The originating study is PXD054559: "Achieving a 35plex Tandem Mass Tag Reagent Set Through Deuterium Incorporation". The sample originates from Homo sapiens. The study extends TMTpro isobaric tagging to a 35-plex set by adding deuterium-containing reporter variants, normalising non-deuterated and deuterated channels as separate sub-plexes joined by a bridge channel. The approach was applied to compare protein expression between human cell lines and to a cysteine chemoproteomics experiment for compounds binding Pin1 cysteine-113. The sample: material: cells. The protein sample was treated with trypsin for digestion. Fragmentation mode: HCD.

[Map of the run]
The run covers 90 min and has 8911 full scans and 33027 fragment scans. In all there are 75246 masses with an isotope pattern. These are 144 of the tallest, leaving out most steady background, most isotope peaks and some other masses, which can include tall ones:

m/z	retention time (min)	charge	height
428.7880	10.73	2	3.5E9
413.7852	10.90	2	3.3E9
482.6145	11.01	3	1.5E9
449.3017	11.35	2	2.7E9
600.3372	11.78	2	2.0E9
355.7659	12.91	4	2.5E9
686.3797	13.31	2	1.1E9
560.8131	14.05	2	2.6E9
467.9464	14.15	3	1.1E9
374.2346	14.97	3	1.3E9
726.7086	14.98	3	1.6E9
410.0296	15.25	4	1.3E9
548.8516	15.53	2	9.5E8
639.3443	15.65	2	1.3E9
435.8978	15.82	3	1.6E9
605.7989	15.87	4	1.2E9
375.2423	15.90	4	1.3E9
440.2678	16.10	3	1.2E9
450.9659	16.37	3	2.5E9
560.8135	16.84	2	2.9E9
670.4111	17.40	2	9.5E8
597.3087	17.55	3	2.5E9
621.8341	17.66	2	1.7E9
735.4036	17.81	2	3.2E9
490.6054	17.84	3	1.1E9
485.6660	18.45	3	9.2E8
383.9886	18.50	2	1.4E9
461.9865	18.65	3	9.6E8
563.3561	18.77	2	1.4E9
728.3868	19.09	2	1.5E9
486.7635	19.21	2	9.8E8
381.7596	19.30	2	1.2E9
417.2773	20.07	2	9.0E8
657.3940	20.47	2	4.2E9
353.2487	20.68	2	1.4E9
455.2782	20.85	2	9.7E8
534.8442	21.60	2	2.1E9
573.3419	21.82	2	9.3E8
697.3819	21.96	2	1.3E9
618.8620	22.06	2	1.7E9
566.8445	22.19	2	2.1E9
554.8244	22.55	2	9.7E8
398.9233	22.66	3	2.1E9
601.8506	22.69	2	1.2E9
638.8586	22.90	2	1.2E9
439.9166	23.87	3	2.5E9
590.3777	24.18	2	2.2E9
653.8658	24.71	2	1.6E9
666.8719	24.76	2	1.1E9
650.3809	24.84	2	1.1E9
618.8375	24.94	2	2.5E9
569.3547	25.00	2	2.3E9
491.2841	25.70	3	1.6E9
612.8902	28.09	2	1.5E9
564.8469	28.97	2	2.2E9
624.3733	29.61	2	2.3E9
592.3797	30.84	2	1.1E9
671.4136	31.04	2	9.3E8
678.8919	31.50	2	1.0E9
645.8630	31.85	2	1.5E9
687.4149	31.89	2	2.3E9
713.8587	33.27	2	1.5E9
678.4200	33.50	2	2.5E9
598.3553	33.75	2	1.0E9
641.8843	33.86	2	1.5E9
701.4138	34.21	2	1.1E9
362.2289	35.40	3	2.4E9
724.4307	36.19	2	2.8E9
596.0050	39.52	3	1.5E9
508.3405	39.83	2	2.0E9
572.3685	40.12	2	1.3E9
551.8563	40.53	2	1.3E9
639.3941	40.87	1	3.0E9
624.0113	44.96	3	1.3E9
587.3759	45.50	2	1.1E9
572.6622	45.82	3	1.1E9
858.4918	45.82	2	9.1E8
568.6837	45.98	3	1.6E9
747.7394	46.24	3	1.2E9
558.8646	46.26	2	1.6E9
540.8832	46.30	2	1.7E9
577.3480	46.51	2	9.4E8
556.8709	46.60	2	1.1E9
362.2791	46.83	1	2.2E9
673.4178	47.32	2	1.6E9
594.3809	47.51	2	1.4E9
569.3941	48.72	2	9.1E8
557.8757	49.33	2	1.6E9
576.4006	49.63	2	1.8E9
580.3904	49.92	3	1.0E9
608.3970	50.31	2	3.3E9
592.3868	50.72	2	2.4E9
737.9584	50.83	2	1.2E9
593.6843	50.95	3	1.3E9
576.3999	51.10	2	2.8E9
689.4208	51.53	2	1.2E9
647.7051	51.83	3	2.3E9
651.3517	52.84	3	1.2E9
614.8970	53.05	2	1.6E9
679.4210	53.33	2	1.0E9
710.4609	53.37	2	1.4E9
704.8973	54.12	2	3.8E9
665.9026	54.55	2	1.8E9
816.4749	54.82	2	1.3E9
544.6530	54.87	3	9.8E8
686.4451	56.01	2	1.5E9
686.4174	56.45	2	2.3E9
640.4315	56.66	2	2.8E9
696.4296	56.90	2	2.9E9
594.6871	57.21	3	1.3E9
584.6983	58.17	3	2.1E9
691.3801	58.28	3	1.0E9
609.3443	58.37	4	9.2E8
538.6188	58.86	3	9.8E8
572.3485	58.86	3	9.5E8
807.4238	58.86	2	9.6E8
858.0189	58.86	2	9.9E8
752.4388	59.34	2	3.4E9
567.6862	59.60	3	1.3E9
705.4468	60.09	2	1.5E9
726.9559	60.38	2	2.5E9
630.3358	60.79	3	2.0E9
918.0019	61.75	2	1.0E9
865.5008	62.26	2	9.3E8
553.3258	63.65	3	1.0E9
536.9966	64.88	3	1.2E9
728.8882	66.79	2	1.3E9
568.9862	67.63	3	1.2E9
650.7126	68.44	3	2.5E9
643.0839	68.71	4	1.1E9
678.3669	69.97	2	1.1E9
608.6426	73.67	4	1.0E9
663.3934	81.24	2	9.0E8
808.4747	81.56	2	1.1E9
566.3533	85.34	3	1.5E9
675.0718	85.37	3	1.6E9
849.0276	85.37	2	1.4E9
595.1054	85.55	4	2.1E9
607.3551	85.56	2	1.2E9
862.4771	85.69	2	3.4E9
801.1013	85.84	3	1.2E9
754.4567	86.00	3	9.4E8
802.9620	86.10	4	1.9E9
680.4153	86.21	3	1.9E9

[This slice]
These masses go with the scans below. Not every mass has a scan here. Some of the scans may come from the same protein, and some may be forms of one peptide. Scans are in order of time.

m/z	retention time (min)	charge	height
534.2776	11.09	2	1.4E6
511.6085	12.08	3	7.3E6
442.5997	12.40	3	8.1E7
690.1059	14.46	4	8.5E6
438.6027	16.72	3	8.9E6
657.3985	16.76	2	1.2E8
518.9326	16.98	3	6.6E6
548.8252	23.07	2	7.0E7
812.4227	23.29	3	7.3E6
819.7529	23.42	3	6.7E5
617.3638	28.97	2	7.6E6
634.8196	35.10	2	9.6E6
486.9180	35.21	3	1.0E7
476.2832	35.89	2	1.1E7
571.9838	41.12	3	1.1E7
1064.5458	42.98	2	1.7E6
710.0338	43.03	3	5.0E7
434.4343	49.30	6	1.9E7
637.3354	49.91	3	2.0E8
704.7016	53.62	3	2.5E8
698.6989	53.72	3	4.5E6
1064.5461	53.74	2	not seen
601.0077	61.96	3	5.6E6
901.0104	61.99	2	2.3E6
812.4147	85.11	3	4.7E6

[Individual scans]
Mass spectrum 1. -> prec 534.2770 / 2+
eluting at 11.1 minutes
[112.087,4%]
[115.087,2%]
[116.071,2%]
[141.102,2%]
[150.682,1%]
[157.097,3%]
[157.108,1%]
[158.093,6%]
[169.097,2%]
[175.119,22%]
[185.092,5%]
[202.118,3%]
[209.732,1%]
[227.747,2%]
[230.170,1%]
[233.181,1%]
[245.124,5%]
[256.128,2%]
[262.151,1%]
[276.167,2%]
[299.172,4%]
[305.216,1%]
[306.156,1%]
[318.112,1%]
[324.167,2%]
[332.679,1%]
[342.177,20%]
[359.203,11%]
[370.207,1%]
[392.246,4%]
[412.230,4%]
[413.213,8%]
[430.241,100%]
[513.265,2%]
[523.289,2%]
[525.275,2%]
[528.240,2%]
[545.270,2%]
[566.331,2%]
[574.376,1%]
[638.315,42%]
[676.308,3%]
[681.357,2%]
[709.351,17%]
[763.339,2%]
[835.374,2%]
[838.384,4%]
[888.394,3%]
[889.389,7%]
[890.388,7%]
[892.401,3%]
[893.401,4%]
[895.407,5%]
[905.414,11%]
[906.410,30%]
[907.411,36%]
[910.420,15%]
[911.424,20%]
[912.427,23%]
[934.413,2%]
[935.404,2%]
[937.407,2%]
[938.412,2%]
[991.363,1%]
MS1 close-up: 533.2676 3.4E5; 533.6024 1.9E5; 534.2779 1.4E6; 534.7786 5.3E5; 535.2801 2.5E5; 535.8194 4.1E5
Ions assigned:
immonium R-17: 112.087
int(AP-28): 141.102
int(PS-28): 157.097
y1-18: 157.108
y1-17: 158.093
int(AP): 169.097
y1: 175.119
int(PS): 185.092
y2-17: 245.124
int(APS): 256.128
y2: 262.151
tag ion: 305.216
int(MDA): 318.112
y3-17: 342.177
y3: 359.203
b1: 392.246
y4-18: 412.230
y4-17: 413.213
y4: 430.241
b2: 523.289
precursor-18^2+: 525.275
y5-17: 528.240
y5: 545.270
b3: 638.315
y6: 676.308
a4: 681.357
b4: 709.351
Candidate peptides:
* [+304.2071]-SMDAPSR	0.99
Protein: U2 snRNP-associated SURP motif-containing protein (U2SURP, O15042)

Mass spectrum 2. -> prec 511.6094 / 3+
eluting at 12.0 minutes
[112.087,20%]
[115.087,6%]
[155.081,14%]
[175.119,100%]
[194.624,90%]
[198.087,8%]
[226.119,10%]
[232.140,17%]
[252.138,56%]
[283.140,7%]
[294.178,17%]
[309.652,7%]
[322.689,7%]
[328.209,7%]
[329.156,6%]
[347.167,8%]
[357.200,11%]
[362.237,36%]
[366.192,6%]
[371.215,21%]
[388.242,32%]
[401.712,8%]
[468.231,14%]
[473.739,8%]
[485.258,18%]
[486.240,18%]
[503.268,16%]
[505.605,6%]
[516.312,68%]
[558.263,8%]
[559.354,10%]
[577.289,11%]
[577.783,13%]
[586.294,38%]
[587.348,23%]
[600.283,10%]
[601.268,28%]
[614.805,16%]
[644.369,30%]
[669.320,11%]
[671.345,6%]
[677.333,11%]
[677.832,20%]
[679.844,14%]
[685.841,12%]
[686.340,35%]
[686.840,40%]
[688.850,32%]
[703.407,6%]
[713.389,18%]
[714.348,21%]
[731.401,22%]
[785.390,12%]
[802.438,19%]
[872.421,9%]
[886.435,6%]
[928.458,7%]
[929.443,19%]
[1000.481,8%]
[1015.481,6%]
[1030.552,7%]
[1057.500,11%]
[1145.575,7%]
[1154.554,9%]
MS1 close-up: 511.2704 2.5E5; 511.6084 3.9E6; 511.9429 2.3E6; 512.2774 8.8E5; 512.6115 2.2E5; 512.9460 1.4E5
Ions assigned:
immonium R-17: 112.087
int(PG): 155.081
y1: 175.119
y3^2+: 194.624
int(PGA): 226.119
y4^2+: 252.138
int(PGAG): 283.140
y5^2+: 309.652
int(DGR): 329.156
b1: 362.237
y6^2+: 366.192
y3-17: 371.215
y3: 388.242
y7^2+: 401.712
y9^2+: 473.739
y4-18: 485.258
y4-17: 486.240
y4: 503.268
precursor-18^3+: 505.605
b3: 516.312
a4: 559.354
y12-18^2+: 577.289
y12-17^2+: 577.783
y12^2+: 586.294
b4: 587.348
y5-18: 600.283
y5-17: 601.268
b5: 644.369
b12-17^2+: 671.345
a6: 703.407
b6-18: 713.389
y6-17: 714.348
b6: 731.401
y7-17: 785.390
b7: 802.438
y8-17: 872.421
y9-18: 928.458
y9-17: 929.443
y10-17: 1000.481
b9: 1030.552
y11-17: 1057.500
b10: 1145.575
y12-17: 1154.554
Candidate peptides:
* [+304.2071]-GPGAGSALDDGRR	0.99
Protein: AP-2 complex subunit alpha-1 (AP2A1, O95782)

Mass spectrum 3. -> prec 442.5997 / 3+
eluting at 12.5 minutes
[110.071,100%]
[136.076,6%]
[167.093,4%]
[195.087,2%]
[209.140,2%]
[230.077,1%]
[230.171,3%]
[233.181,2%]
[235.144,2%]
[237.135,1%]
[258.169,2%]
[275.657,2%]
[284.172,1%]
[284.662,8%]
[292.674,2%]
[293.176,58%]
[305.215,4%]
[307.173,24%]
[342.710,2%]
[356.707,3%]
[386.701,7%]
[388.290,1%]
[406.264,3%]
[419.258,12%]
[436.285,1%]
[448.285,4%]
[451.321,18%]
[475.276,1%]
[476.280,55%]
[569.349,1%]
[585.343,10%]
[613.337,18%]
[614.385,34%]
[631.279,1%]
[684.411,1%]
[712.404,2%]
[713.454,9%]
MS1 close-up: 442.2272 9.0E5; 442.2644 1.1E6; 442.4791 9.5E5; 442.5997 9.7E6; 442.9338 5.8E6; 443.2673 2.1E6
Ions assigned:
immonium Y: 136.076
tag ion: 305.215
b4^2+: 307.173
b5^2+: 356.707
y1: 451.321
a4: 585.343
b4: 613.337
y2: 614.385
a5: 684.411
b5: 712.404
y3: 713.454
Candidate peptides:
* NWRRVYK[+304.2071]	0.75
* something else	0.25
Protein: Clathrin interactor 1 (CLINT1, Q14677), if the peptide is right

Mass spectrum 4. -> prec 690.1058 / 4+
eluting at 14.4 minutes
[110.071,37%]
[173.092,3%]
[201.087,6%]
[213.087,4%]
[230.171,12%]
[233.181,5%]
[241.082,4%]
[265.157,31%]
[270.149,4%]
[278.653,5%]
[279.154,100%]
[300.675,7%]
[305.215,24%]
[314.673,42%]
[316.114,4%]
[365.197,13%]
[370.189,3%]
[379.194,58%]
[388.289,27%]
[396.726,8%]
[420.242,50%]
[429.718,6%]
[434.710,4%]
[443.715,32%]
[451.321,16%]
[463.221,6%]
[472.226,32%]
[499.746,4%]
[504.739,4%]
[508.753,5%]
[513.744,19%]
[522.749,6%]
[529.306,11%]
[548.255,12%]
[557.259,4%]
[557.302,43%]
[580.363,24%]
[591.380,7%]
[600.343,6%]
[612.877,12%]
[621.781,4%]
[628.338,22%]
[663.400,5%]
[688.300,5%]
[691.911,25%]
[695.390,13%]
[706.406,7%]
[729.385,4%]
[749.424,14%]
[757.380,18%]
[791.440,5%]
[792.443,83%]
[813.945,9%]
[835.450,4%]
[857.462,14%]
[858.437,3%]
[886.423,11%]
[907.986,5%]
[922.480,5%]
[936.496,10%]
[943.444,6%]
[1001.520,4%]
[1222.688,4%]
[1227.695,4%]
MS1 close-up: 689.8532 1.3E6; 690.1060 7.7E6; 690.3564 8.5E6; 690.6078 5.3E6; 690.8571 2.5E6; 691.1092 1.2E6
Ions assigned:
immonium H: 110.071
int(AE-28): 173.092
int(AE): 201.087
int(PD): 213.087
b2-18^2+: 270.149
b2^2+: 279.154
tag ion: 305.215
b3^2+: 314.673
int(EEG): 316.114
b4-18^2+: 370.189
b4^2+: 379.194
y4^2+: 396.726
b1: 420.242
b5-18^2+: 434.710
b5^2+: 443.715
y1: 451.321
b6-18^2+: 463.221
b6^2+: 472.226
b7-18^2+: 513.744
b7^2+: 522.749
a2: 529.306
b8-18^2+: 557.259
b2: 557.302
y2: 580.363
int(GTK[+304.2071]): 591.380
a3: 600.343
y5^2+: 612.877
b9-18^2+: 621.781
b3: 628.338
y6^2+: 663.400
b10^2+: 688.300
y7^2+: 691.911
y3: 695.390
int(DGTK[+304.2071]): 706.406
a4: 729.385
y8^2+: 749.424
b4: 757.380
y4: 792.443
y9^2+: 813.945
y10^2+: 857.462
b5: 886.423
y11^2+: 907.986
y12^2+: 936.496
b6: 943.444
Candidate peptides:
* [+304.2071]-DHAEEGTSEDGTK[+304.2071]PDEK[+304.2071]	0.99
Protein: G patch domain-containing protein 8 (GPATCH8, Q9UKJ3)

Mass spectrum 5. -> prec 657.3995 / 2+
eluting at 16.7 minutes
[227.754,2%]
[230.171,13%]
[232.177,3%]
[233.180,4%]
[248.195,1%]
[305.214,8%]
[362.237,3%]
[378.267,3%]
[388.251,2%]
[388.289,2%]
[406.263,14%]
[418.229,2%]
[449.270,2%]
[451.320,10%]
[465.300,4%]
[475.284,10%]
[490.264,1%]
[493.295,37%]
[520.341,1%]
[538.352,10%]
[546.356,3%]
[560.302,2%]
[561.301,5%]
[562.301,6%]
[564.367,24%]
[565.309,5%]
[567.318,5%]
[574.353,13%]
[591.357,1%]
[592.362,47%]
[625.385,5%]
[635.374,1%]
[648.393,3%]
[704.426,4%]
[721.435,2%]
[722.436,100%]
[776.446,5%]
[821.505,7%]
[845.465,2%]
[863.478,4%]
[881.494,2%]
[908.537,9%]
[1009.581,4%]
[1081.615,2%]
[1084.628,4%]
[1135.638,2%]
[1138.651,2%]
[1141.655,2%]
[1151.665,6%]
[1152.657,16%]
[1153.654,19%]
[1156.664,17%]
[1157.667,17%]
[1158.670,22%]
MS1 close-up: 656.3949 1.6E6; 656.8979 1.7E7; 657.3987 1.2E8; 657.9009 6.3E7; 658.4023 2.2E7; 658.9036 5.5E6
Ions assigned:
tag ion: 305.214
a1: 378.267
b1: 406.263
y1: 451.320
a2: 465.300
b2-18: 475.284
b2: 493.295
y2-18: 520.341
y2: 538.352
a3: 564.367
b3-18: 574.353
b3: 592.362
y3: 625.385
precursor-18^2+: 648.393
y4-18: 704.426
y4: 722.436
b5: 776.446
y5: 821.505
b6-18: 845.465
b6: 863.478
y6: 908.537
Candidate peptides:
* [+304.2071]-TSVPSSK[+304.2071]	0.99
Protein: Clathrin interactor 1 (CLINT1, Q14677) (or a close relative)

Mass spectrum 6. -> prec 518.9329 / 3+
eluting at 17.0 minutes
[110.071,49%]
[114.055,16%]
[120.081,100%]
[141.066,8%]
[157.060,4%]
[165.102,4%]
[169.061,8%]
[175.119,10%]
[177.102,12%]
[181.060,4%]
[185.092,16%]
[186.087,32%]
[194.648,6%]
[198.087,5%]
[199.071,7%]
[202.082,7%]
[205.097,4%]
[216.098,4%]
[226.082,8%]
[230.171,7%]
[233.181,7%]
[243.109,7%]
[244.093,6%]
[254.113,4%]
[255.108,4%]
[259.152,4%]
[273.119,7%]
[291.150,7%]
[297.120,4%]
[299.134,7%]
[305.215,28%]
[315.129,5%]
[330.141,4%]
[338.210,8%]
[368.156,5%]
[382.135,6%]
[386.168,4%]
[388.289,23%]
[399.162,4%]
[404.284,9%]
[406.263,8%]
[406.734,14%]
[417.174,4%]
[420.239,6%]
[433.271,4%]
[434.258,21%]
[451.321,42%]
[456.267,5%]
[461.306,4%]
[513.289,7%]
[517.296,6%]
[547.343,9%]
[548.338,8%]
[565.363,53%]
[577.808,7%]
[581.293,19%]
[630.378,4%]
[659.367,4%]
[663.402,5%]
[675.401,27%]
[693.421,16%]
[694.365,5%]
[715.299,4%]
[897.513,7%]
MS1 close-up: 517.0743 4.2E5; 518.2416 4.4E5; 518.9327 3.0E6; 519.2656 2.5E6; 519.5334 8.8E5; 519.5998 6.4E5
Ions assigned:
b1: 114.055
immonium F: 120.081
b2: 185.092
int(GQG): 243.109
int(ANS-18): 255.108
int(ANS): 273.119
b3: 299.134
tag ion: 305.215
int(SGQG): 330.141
b4-18: 368.156
b4: 386.168
y1: 451.321
y6^2+: 513.289
y2-17: 548.338
y2: 565.363
y3: 693.421
b8: 715.299
y5: 897.513
Candidate peptides:
* [+42.0106]-AANSSGQGFQNK[+304.2071]	0.99
Protein: SOSS complex subunit C (INIP, Q9NRY2)

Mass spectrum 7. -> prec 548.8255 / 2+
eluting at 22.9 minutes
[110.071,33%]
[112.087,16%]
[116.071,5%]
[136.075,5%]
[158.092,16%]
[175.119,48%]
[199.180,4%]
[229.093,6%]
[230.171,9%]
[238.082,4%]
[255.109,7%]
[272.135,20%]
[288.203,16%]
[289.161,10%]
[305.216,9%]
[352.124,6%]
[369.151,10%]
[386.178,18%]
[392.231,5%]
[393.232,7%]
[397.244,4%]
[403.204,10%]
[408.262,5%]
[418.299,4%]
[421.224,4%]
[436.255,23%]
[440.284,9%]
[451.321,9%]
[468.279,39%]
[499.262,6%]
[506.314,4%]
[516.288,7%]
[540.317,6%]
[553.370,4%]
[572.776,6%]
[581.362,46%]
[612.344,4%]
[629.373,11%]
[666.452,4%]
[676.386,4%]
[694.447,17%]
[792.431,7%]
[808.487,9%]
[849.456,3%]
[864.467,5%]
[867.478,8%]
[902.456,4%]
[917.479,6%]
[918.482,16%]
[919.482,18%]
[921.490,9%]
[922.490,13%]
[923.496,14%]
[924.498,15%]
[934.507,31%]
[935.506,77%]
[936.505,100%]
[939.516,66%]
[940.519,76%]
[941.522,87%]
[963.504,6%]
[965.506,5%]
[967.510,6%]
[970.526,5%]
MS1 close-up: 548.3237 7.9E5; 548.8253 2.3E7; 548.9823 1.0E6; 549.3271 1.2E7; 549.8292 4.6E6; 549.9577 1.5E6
Ions assigned:
immonium R-17: 112.087
immonium Y: 136.075
y1-17: 158.092
y1: 175.119
int(GGN): 229.093
y2-17: 272.135
y2: 289.161
tag ion: 305.216
y4-17: 386.178
y4: 403.204
b1: 418.299
y5-17: 499.262
y5: 516.288
precursor-17^2+: 540.317
a2: 553.370
b2: 581.362
a3: 666.452
b3: 694.447
b5: 808.487
Candidate peptides:
* [+304.2071]-LYLGGNR	0.90
Protein: Leucine-rich repeat-containing protein 10B (LRRC10B, A6NIK2)

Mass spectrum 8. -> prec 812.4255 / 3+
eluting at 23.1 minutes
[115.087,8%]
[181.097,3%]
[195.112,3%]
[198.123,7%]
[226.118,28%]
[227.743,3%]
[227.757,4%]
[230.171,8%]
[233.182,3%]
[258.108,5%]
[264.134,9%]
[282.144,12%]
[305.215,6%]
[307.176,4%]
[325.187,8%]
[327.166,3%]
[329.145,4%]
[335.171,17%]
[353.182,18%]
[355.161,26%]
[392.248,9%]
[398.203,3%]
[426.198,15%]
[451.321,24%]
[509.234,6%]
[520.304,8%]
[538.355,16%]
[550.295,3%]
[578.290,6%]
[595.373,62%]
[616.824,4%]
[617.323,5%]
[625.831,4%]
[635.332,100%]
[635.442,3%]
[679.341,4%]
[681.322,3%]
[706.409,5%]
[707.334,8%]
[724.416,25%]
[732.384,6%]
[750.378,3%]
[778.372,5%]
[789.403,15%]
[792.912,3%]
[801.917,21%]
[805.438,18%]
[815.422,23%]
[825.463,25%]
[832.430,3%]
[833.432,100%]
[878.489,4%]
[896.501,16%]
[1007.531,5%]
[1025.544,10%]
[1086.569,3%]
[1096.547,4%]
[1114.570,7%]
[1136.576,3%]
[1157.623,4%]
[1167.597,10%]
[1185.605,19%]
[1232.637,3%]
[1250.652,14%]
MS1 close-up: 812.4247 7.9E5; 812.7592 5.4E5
Ions assigned:
int(PP): 195.112
int(PQ-28): 198.123
int(PQ): 226.118
int(QE): 258.108
int(PPS-18): 264.134
int(PPS): 282.144
tag ion: 305.215
int(QEA): 329.145
int(PPSA): 353.182
int(PQE): 355.161
b1: 392.248
int(APQE): 426.198
y1: 451.321
b2: 520.304
y2: 538.355
int(PPSAPQ): 578.290
y3: 595.373
y9-18^2+: 616.824
b3-18: 617.323
y9^2+: 625.831
b3: 635.332
y4-18: 706.409
y4: 724.416
b4: 732.384
y13-18^2+: 792.912
y13^2+: 801.917
a5: 805.438
b5-18: 815.422
y5: 825.463
b5: 833.432
y6-18: 878.489
y6: 896.501
y7-18: 1007.531
y7: 1025.544
a8: 1086.569
b8: 1114.570
y8-17: 1136.576
b9-18: 1167.597
b9: 1185.605
y9-18: 1232.637
y9: 1250.652
Candidate peptides:
* [+304.2071]-SQDPTPPSAPQEATEGSK[+304.2071]	0.99
Protein: Serine/threonine-protein phosphatase 6 regulatory subunit 1 (PPP6R1, Q9UPN7)

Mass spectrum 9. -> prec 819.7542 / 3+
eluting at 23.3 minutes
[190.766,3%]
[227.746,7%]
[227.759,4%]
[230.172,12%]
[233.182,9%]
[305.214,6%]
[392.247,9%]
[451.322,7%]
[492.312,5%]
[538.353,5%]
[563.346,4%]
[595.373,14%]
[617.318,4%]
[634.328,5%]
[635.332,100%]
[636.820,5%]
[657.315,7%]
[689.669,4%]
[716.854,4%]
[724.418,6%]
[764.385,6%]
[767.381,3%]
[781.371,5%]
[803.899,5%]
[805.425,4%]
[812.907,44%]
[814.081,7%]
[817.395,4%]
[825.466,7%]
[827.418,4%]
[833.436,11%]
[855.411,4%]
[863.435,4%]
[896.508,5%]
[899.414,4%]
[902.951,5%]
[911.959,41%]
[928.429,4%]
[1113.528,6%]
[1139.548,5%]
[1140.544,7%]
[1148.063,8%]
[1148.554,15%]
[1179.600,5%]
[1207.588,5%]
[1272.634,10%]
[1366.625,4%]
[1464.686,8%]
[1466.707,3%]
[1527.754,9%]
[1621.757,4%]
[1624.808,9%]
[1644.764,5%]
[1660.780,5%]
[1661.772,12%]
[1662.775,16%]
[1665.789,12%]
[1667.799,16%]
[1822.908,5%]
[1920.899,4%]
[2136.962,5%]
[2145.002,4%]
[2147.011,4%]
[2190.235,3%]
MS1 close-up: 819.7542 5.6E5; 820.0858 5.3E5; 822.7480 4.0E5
Against scan 8, this peptide measures about 21.99 Da heavier. The peaks in common include scan 8's b3, b5, y1, y2, y3, y4, y5 and y6. Shifted by that mass, divided by the ion's charge: scan 8's y9 to 1272.634, y9^2+ to 636.820, y13^2+ to 812.907.
Ions assigned:
tag ion: 305.214
b1: 392.247
y1: 451.322
a2: 492.312
y2: 538.353
y3: 595.373
b3-18: 617.318
b3: 635.332
y9^2+: 636.820
y4: 724.418
y12^2+: 764.385
y13-18^2+: 803.899
y13^2+: 812.907
precursor-17^3+: 814.081
y5: 825.466
b5: 833.436
y14^2+: 863.435
y6: 896.508
y15-18^2+: 902.951
y15^2+: 911.959
y9: 1272.634
y12: 1527.754
y13: 1624.808
y15: 1822.908
y16-17: 1920.899
Candidate peptides:
* [+304.2071]-SQDPTPPSAPQEATEGSK[+304.2071] with a sodium ion in place of a proton (+21.982 Da) (unlocalised)	0.90
Protein: Serine/threonine-protein phosphatase 6 regulatory subunit 1 (PPP6R1, Q9UPN7)

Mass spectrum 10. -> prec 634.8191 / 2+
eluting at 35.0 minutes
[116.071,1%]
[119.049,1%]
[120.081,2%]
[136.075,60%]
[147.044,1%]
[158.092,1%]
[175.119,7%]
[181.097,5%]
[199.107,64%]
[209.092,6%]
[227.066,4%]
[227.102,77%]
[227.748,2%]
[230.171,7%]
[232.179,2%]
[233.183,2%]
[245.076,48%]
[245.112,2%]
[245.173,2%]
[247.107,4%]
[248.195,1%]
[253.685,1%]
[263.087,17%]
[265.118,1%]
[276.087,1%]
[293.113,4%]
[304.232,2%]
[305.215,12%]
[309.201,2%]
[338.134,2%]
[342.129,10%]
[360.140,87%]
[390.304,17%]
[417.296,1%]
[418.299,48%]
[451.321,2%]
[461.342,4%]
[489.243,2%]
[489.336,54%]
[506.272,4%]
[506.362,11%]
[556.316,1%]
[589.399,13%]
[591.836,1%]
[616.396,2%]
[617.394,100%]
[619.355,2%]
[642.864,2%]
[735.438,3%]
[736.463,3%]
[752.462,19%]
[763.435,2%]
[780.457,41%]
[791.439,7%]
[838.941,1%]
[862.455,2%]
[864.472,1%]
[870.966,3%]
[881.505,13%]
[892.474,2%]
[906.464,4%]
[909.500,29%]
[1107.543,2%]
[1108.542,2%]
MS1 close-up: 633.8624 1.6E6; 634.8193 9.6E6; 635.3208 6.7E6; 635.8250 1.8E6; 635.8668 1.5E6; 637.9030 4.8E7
Ions assigned:
immonium Y: 136.075
int(EP-28): 199.107
int(EP-18): 209.092
int(EP): 227.102
y2-18: 245.076
y2: 263.087
int(YE-28): 265.118
int(YE): 293.113
tag ion: 305.215
y3-18: 342.129
y3: 360.140
a1: 390.304
b1: 418.299
a2: 461.342
b2: 489.336
a3: 589.399
b3: 617.394
a4: 752.462
b4-17: 763.435
b4: 780.457
a5: 881.505
b5-17: 892.474
b5: 909.500
Candidate peptides:
* [+304.2071]-LAQYEPED	0.98
Protein: Leucine zipper transcription factor-like protein 1 (LZTFL1, Q9NQ48)

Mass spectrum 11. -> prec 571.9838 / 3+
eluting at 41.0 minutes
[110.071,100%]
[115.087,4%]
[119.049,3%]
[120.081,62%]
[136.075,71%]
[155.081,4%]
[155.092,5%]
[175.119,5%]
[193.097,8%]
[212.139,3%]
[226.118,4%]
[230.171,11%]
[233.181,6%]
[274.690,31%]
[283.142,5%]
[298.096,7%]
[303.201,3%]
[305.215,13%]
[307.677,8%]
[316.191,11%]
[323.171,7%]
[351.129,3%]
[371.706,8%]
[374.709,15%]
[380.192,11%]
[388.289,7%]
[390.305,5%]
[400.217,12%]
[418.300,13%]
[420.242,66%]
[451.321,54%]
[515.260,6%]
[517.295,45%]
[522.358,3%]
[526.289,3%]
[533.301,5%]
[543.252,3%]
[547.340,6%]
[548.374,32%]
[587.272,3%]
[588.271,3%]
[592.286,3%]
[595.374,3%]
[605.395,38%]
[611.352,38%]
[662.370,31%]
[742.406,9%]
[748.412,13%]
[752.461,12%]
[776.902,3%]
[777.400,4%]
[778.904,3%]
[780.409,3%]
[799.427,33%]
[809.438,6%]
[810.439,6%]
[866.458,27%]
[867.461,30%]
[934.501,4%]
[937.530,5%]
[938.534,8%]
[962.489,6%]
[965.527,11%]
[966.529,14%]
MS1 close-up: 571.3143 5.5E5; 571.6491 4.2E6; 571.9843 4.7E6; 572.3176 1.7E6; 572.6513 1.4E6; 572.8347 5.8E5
Ions assigned:
immonium F: 120.081
immonium Y: 136.075
int(GP): 155.081
int(PQ): 226.118
y2^2+: 274.690
int(PQG): 283.142
y3^2+: 303.201
tag ion: 305.215
int(PPQ): 323.171
int(PPQG): 380.192
b1: 420.242
y1: 451.321
b2: 517.295
y2: 548.374
y3: 605.395
b4: 742.406
y4: 752.461
b5: 799.427
a6: 934.501
b6: 962.489
Candidate peptides:
* [+304.2071]-DPPQGYFGPK[+304.2071]	0.90
Protein: G patch domain-containing protein 8 (GPATCH8, Q9UKJ3)

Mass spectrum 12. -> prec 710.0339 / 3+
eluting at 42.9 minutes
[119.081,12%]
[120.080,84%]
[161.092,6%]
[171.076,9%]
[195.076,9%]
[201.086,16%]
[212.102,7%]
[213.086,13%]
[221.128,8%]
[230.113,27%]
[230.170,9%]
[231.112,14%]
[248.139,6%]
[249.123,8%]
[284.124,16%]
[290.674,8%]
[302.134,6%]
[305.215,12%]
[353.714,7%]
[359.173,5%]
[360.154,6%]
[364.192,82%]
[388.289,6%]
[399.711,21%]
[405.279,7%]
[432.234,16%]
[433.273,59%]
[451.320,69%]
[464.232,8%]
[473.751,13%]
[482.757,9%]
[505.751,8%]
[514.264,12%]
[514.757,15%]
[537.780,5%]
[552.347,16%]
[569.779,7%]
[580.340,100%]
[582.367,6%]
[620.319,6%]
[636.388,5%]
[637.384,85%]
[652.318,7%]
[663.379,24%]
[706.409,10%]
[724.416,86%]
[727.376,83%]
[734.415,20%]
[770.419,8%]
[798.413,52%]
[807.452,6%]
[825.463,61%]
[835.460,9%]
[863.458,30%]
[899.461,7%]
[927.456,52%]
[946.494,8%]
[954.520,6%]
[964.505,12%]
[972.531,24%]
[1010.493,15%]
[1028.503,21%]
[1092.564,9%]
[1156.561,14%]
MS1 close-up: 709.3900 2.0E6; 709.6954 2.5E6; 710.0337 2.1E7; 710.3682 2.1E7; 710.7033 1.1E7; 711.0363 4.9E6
Ions assigned:
immonium F: 120.080
int(AE): 201.086
int(TQ-18): 212.102
int(FT-28): 221.128
int(TQ): 230.113
int(FT-18): 231.112
int(FT): 249.123
int(AET-18): 284.124
int(AET): 302.134
tag ion: 305.215
a1: 405.279
b1: 433.273
y1: 451.320
a2: 552.347
b2: 580.340
y3: 637.384
b3-64: 663.379
y4-18: 706.409
y4: 724.416
b3: 727.376
b4-64: 734.415
a4: 770.419
b4: 798.413
y5-18: 807.452
y5: 825.463
b5-64: 863.458
a5: 899.461
b5: 927.456
y6-18: 954.520
b6-64: 964.505
y6: 972.531
b6-18: 1010.493
b6: 1028.503
b7-64: 1092.564
b7: 1156.561
Candidate peptides:
* [+304.2071]-QFM[+15.9949]AETQFTSGEK[+304.2071]	0.99
Protein: Caprin-1 (CAPRIN1, Q14444)

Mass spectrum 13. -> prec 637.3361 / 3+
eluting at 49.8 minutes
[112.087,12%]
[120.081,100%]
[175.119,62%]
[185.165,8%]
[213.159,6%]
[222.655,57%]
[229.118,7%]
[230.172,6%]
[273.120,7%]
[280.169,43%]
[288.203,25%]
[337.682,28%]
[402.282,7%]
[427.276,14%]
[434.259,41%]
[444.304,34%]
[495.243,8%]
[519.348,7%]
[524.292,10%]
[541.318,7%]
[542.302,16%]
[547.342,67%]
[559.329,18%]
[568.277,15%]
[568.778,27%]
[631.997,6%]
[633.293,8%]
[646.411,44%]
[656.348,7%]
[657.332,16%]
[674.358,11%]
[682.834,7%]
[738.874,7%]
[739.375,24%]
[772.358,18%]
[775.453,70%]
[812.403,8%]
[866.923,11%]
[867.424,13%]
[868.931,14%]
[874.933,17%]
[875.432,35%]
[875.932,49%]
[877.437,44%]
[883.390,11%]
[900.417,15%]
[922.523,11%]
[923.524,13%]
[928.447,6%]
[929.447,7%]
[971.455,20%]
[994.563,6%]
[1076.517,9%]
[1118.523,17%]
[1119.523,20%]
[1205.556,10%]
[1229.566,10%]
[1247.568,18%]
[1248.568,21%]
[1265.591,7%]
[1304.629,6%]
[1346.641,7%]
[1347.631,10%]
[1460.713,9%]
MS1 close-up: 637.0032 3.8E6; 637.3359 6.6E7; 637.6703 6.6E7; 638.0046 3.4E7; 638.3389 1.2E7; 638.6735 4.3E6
Ions assigned:
immonium R-17: 112.087
immonium F: 120.081
y1: 175.119
int(LV-28): 185.165
int(LV): 213.159
y3^2+: 222.655
int(VE): 229.118
y4^2+: 280.169
y2: 288.203
y5^2+: 337.682
y3-17: 427.276
b1: 434.259
y3: 444.304
a2: 519.348
y4-18: 541.318
y4-17: 542.302
b2: 547.342
y4: 559.329
y9^2+: 568.277
b3: 646.411
y5-18: 656.348
y5-17: 657.332
y5: 674.358
y12^2+: 738.874
y6-17: 772.358
b4: 775.453
y7-17: 900.417
b5: 922.523
b5 isotope: 923.524
y8-17: 971.455
y9-17: 1118.523
y9-17 isotope: 1119.523
y10-17: 1247.568
y10-17 isotope: 1248.568
y11-17: 1346.641
Candidate peptides:
* [+304.2071]-ELVEFAQDDDRLR	0.99
Protein: Clathrin interactor 1 (CLINT1, Q14677)

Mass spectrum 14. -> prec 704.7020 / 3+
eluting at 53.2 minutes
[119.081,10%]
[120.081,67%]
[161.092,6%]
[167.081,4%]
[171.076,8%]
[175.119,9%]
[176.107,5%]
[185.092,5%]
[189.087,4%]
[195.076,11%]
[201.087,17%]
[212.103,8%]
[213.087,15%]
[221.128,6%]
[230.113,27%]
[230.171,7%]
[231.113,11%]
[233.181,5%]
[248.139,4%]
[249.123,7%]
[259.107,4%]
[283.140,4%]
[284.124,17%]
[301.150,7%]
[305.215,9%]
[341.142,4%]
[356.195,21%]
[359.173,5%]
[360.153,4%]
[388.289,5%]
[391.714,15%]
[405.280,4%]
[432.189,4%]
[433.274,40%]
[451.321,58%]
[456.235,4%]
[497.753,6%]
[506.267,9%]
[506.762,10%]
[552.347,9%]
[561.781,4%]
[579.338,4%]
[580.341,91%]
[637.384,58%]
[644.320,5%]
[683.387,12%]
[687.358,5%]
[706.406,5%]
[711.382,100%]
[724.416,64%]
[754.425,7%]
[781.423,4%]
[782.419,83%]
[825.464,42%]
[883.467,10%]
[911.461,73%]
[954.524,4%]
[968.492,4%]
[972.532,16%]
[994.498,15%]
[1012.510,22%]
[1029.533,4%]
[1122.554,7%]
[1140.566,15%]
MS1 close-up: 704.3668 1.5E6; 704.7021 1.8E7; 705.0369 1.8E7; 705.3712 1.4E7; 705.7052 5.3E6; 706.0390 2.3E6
Against scan 12, the neutral mass is about 16.00 Da lighter. The peaks in common include scan 12's b1, b2, y1, y3, y4, y5 and y6. Shifted by that mass: that scan's b3 to 711.382, b4 to 782.419, b5 to 911.461, b6 to 1012.510, b7 to 1140.566.
Ions assigned:
immonium F: 120.081
int(TS-28): 161.092
int(TS-18): 171.076
int(TS): 189.087
int(AE): 201.087
int(TQ-18): 212.103
int(FT-28): 221.128
int(TQ): 230.113
int(FT-18): 231.113
int(FT): 249.123
tag ion: 305.215
a1: 405.280
b1: 433.274
y1: 451.321
a2: 552.347
b2: 580.341
y3: 637.384
a3: 683.387
y4-18: 706.406
b3: 711.382
y4: 724.416
a4: 754.425
b4: 782.419
y5: 825.464
a5: 883.467
b5: 911.461
y6-18: 954.524
y6: 972.532
b6-18: 994.498
b6: 1012.510
b7-18: 1122.554
b7: 1140.566
Candidate peptides:
* [+304.2071]-QFMAETQFTSGEK[+304.2071]	0.99
Protein: Caprin-1 (CAPRIN1, Q14444)

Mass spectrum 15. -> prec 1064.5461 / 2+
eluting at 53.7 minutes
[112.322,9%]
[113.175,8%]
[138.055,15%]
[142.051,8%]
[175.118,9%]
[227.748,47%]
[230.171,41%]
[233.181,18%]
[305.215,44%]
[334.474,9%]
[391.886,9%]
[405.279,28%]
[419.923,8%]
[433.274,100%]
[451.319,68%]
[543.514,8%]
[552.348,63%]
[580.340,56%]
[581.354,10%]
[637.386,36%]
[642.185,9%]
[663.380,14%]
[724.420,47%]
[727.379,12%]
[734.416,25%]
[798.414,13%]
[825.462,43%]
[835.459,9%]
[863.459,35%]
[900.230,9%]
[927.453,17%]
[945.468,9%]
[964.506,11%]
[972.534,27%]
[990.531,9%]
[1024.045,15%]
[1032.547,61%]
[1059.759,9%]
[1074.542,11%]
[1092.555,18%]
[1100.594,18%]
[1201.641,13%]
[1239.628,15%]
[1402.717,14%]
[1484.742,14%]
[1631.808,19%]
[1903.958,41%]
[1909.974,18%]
The same neutral mass as scan 12, at another charge, but 11 min later. Shared peaks include scan 12's b3, b4, b5, y1, y3, y4, y5 and y6.
Ions assigned:
tag ion: 305.215
a1: 405.279
b1: 433.274
y1: 451.319
a2: 552.348
b2: 580.340
y3: 637.386
b3-64: 663.380
y4: 724.420
b3: 727.379
b4-64: 734.416
b4: 798.414
y5: 825.462
b5-64: 863.459
b5: 927.453
b6-64: 964.506
y6: 972.534
precursor-64^2+: 1032.547
y7: 1100.594
y8: 1201.641
b8-64: 1239.628
b11-64: 1484.742
Candidate peptides:
* [+304.2071]-QFM[+15.9949]AETQFTSGEK[+304.2071]	0.99
Protein: Caprin-1 (CAPRIN1, Q14444)

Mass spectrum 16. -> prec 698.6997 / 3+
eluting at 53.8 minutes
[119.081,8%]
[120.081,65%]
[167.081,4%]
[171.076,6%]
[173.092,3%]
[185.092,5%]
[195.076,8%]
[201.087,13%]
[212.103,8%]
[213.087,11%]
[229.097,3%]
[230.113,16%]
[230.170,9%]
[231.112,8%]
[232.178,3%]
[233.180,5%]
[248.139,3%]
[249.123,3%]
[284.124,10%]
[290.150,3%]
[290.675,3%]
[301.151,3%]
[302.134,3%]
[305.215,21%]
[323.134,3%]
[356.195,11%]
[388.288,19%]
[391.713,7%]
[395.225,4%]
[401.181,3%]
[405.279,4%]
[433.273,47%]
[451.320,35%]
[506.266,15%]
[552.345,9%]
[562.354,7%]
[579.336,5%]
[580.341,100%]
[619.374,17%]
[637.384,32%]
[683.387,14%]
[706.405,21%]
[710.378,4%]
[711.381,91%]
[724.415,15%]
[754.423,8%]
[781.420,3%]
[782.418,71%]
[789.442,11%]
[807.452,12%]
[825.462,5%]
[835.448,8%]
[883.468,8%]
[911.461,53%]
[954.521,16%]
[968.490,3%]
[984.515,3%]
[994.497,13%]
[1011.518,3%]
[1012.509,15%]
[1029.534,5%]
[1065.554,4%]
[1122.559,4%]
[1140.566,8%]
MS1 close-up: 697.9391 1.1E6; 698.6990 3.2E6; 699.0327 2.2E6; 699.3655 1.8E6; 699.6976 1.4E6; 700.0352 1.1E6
Ions assigned: none
Candidate peptides: no reliable match

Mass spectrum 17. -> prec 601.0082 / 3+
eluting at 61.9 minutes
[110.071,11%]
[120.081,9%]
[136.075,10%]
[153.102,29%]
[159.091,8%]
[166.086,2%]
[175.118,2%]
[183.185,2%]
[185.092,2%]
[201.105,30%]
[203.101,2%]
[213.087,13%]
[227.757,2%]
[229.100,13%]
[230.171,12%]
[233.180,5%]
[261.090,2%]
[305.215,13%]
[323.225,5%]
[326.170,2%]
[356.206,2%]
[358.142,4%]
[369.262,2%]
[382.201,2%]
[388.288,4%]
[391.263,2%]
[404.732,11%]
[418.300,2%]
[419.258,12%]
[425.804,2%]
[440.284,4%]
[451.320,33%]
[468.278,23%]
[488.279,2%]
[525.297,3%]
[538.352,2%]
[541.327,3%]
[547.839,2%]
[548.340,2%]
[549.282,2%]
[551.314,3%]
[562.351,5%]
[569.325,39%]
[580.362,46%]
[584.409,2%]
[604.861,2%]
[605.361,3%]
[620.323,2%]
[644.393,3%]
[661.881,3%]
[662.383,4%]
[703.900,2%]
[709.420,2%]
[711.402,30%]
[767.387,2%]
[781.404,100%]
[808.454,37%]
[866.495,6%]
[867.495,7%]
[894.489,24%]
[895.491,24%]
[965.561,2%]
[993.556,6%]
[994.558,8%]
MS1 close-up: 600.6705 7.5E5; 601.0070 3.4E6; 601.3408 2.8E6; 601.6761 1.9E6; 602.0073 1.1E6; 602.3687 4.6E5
Ions assigned:
immonium Y: 136.075
int(PD-28): 185.092
int(PM-28): 201.105
int(PD): 213.087
int(PM): 229.100
int(ME): 261.090
tag ion: 305.215
int(PDI): 326.170
y3^2+: 356.206
int(PME): 358.142
y4^2+: 404.732
a1: 440.284
y1: 451.320
b1: 468.278
a2: 541.327
b2-18: 551.314
y2-18: 562.351
b2: 569.325
y2: 580.362
y3: 711.402
b4: 781.404
y4: 808.454
a5: 866.495
b5: 894.489
b5 isotope: 895.491
a6: 965.561
b6: 993.556
Candidate peptides:
* [+304.2071]-YTPDIVPMEK[+304.2071]	0.99
Protein: GATOR2 complex protein MIOS (MIOS, Q9NXC5)

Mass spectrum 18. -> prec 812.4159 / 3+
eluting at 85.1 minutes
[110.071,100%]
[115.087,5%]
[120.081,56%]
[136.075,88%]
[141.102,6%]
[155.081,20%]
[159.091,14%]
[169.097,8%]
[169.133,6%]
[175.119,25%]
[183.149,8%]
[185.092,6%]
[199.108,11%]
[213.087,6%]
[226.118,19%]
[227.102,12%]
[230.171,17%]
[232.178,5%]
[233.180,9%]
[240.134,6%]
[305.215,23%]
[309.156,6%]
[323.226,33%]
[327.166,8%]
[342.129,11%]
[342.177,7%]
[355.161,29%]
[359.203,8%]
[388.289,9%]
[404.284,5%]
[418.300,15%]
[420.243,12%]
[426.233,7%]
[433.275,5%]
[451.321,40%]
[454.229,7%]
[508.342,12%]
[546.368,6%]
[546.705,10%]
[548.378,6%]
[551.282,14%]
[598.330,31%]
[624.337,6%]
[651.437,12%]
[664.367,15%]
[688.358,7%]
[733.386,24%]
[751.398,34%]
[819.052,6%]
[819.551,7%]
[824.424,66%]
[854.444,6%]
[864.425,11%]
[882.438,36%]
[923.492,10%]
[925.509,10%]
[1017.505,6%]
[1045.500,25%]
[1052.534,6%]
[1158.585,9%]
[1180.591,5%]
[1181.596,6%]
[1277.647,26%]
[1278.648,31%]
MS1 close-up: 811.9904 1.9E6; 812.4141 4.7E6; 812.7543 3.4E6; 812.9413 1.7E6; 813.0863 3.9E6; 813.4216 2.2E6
Ions assigned:
immonium Y: 136.075
int(PA-28): 141.102
int(PG): 155.081
int(PA): 169.097
y1: 175.119
int(PS): 185.092
int(PE-28): 199.108
int(PGA): 226.118
int(PE): 227.102
int(PAA): 240.134
tag ion: 305.215
int(AAPS): 327.166
y3-17: 342.177
int(PGAE): 355.161
y3: 359.203
b1: 420.243
int(PGAEV): 454.229
b2: 551.282
y6: 598.330
b3: 664.367
b4-18: 733.386
b4: 751.398
y8: 824.424
a5: 854.444
b5-18: 864.425
b5: 882.438
y9: 923.492
a6: 1017.505
b6: 1045.500
y10: 1052.534
b7: 1158.585
y12: 1180.591
y12 isotope: 1181.596
y13: 1277.647
y13 isotope: 1278.648
Candidate peptides:
* [+304.2071]-DMISMYLPGAEVPEPAAPSR	0.99
Protein: Transcription factor SOX-2 (SOX2, P48431)

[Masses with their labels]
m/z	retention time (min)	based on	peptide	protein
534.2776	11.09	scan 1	[+304.2071]-SMDAPSR	U2SURP
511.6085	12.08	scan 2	[+304.2071]-GPGAGSALDDGRR	AP2A1
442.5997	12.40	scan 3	NWRRVYK[+304.2071] (uncertain)	CLINT1, if the peptide is right
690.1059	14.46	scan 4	[+304.2071]-DHAEEGTSEDGTK[+304.2071]PDEK[+304.2071]	GPATCH8
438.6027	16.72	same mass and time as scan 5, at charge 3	[+304.2071]-TSVPSSK[+304.2071]	CLINT1 (or a close relative)
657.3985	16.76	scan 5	[+304.2071]-TSVPSSK[+304.2071]	CLINT1 (or a close relative)
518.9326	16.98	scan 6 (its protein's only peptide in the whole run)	[+42.0106]-AANSSGQGFQNK[+304.2071]	INIP (rests on one peptide)
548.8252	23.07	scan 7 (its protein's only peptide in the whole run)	[+304.2071]-LYLGGNR	LRRC10B (rests on one peptide)
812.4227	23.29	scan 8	[+304.2071]-SQDPTPPSAPQEATEGSK[+304.2071]	PPP6R1
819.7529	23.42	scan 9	[+304.2071]-SQDPTPPSAPQEATEGSK[+304.2071] with a sodium ion in place of a proton (+21.982 Da); the site is not settled	PPP6R1
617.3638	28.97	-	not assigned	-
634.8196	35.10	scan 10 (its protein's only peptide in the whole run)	[+304.2071]-LAQYEPED	LZTFL1 (rests on one peptide)
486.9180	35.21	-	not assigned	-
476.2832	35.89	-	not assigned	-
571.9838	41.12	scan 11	[+304.2071]-DPPQGYFGPK[+304.2071]	GPATCH8
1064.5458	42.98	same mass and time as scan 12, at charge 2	[+304.2071]-QFM[+15.9949]AETQFTSGEK[+304.2071]	CAPRIN1
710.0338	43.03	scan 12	[+304.2071]-QFM[+15.9949]AETQFTSGEK[+304.2071]	CAPRIN1
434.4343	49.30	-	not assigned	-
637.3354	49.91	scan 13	[+304.2071]-ELVEFAQDDDRLR	CLINT1
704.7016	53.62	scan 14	[+304.2071]-QFMAETQFTSGEK[+304.2071]	CAPRIN1
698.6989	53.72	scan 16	not assigned	-
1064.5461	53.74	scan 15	[+304.2071]-QFM[+15.9949]AETQFTSGEK[+304.2071]	CAPRIN1
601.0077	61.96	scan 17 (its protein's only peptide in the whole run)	[+304.2071]-YTPDIVPMEK[+304.2071]	MIOS (rests on one peptide)
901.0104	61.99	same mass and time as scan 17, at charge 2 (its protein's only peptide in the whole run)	[+304.2071]-YTPDIVPMEK[+304.2071]	MIOS (rests on one peptide)
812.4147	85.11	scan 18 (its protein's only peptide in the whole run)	[+304.2071]-DMISMYLPGAEVPEPAAPSR	SOX2 (rests on one peptide)

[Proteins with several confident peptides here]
- Scans 4 and 11: 2 peptides of G patch domain-containing protein 8 (GPATCH8, Q9UKJ3). These scans cover residues 321-337 and 1125-1134 of its 1502 residues.
- Scans 5 and 13: 2 peptides of Clathrin interactor 1 (CLINT1, Q14677). These scans cover residues 134-146 and 315-321 of its 625 residues. 1 of the peptides could also come from a close relative. Scan 3 may belong here too.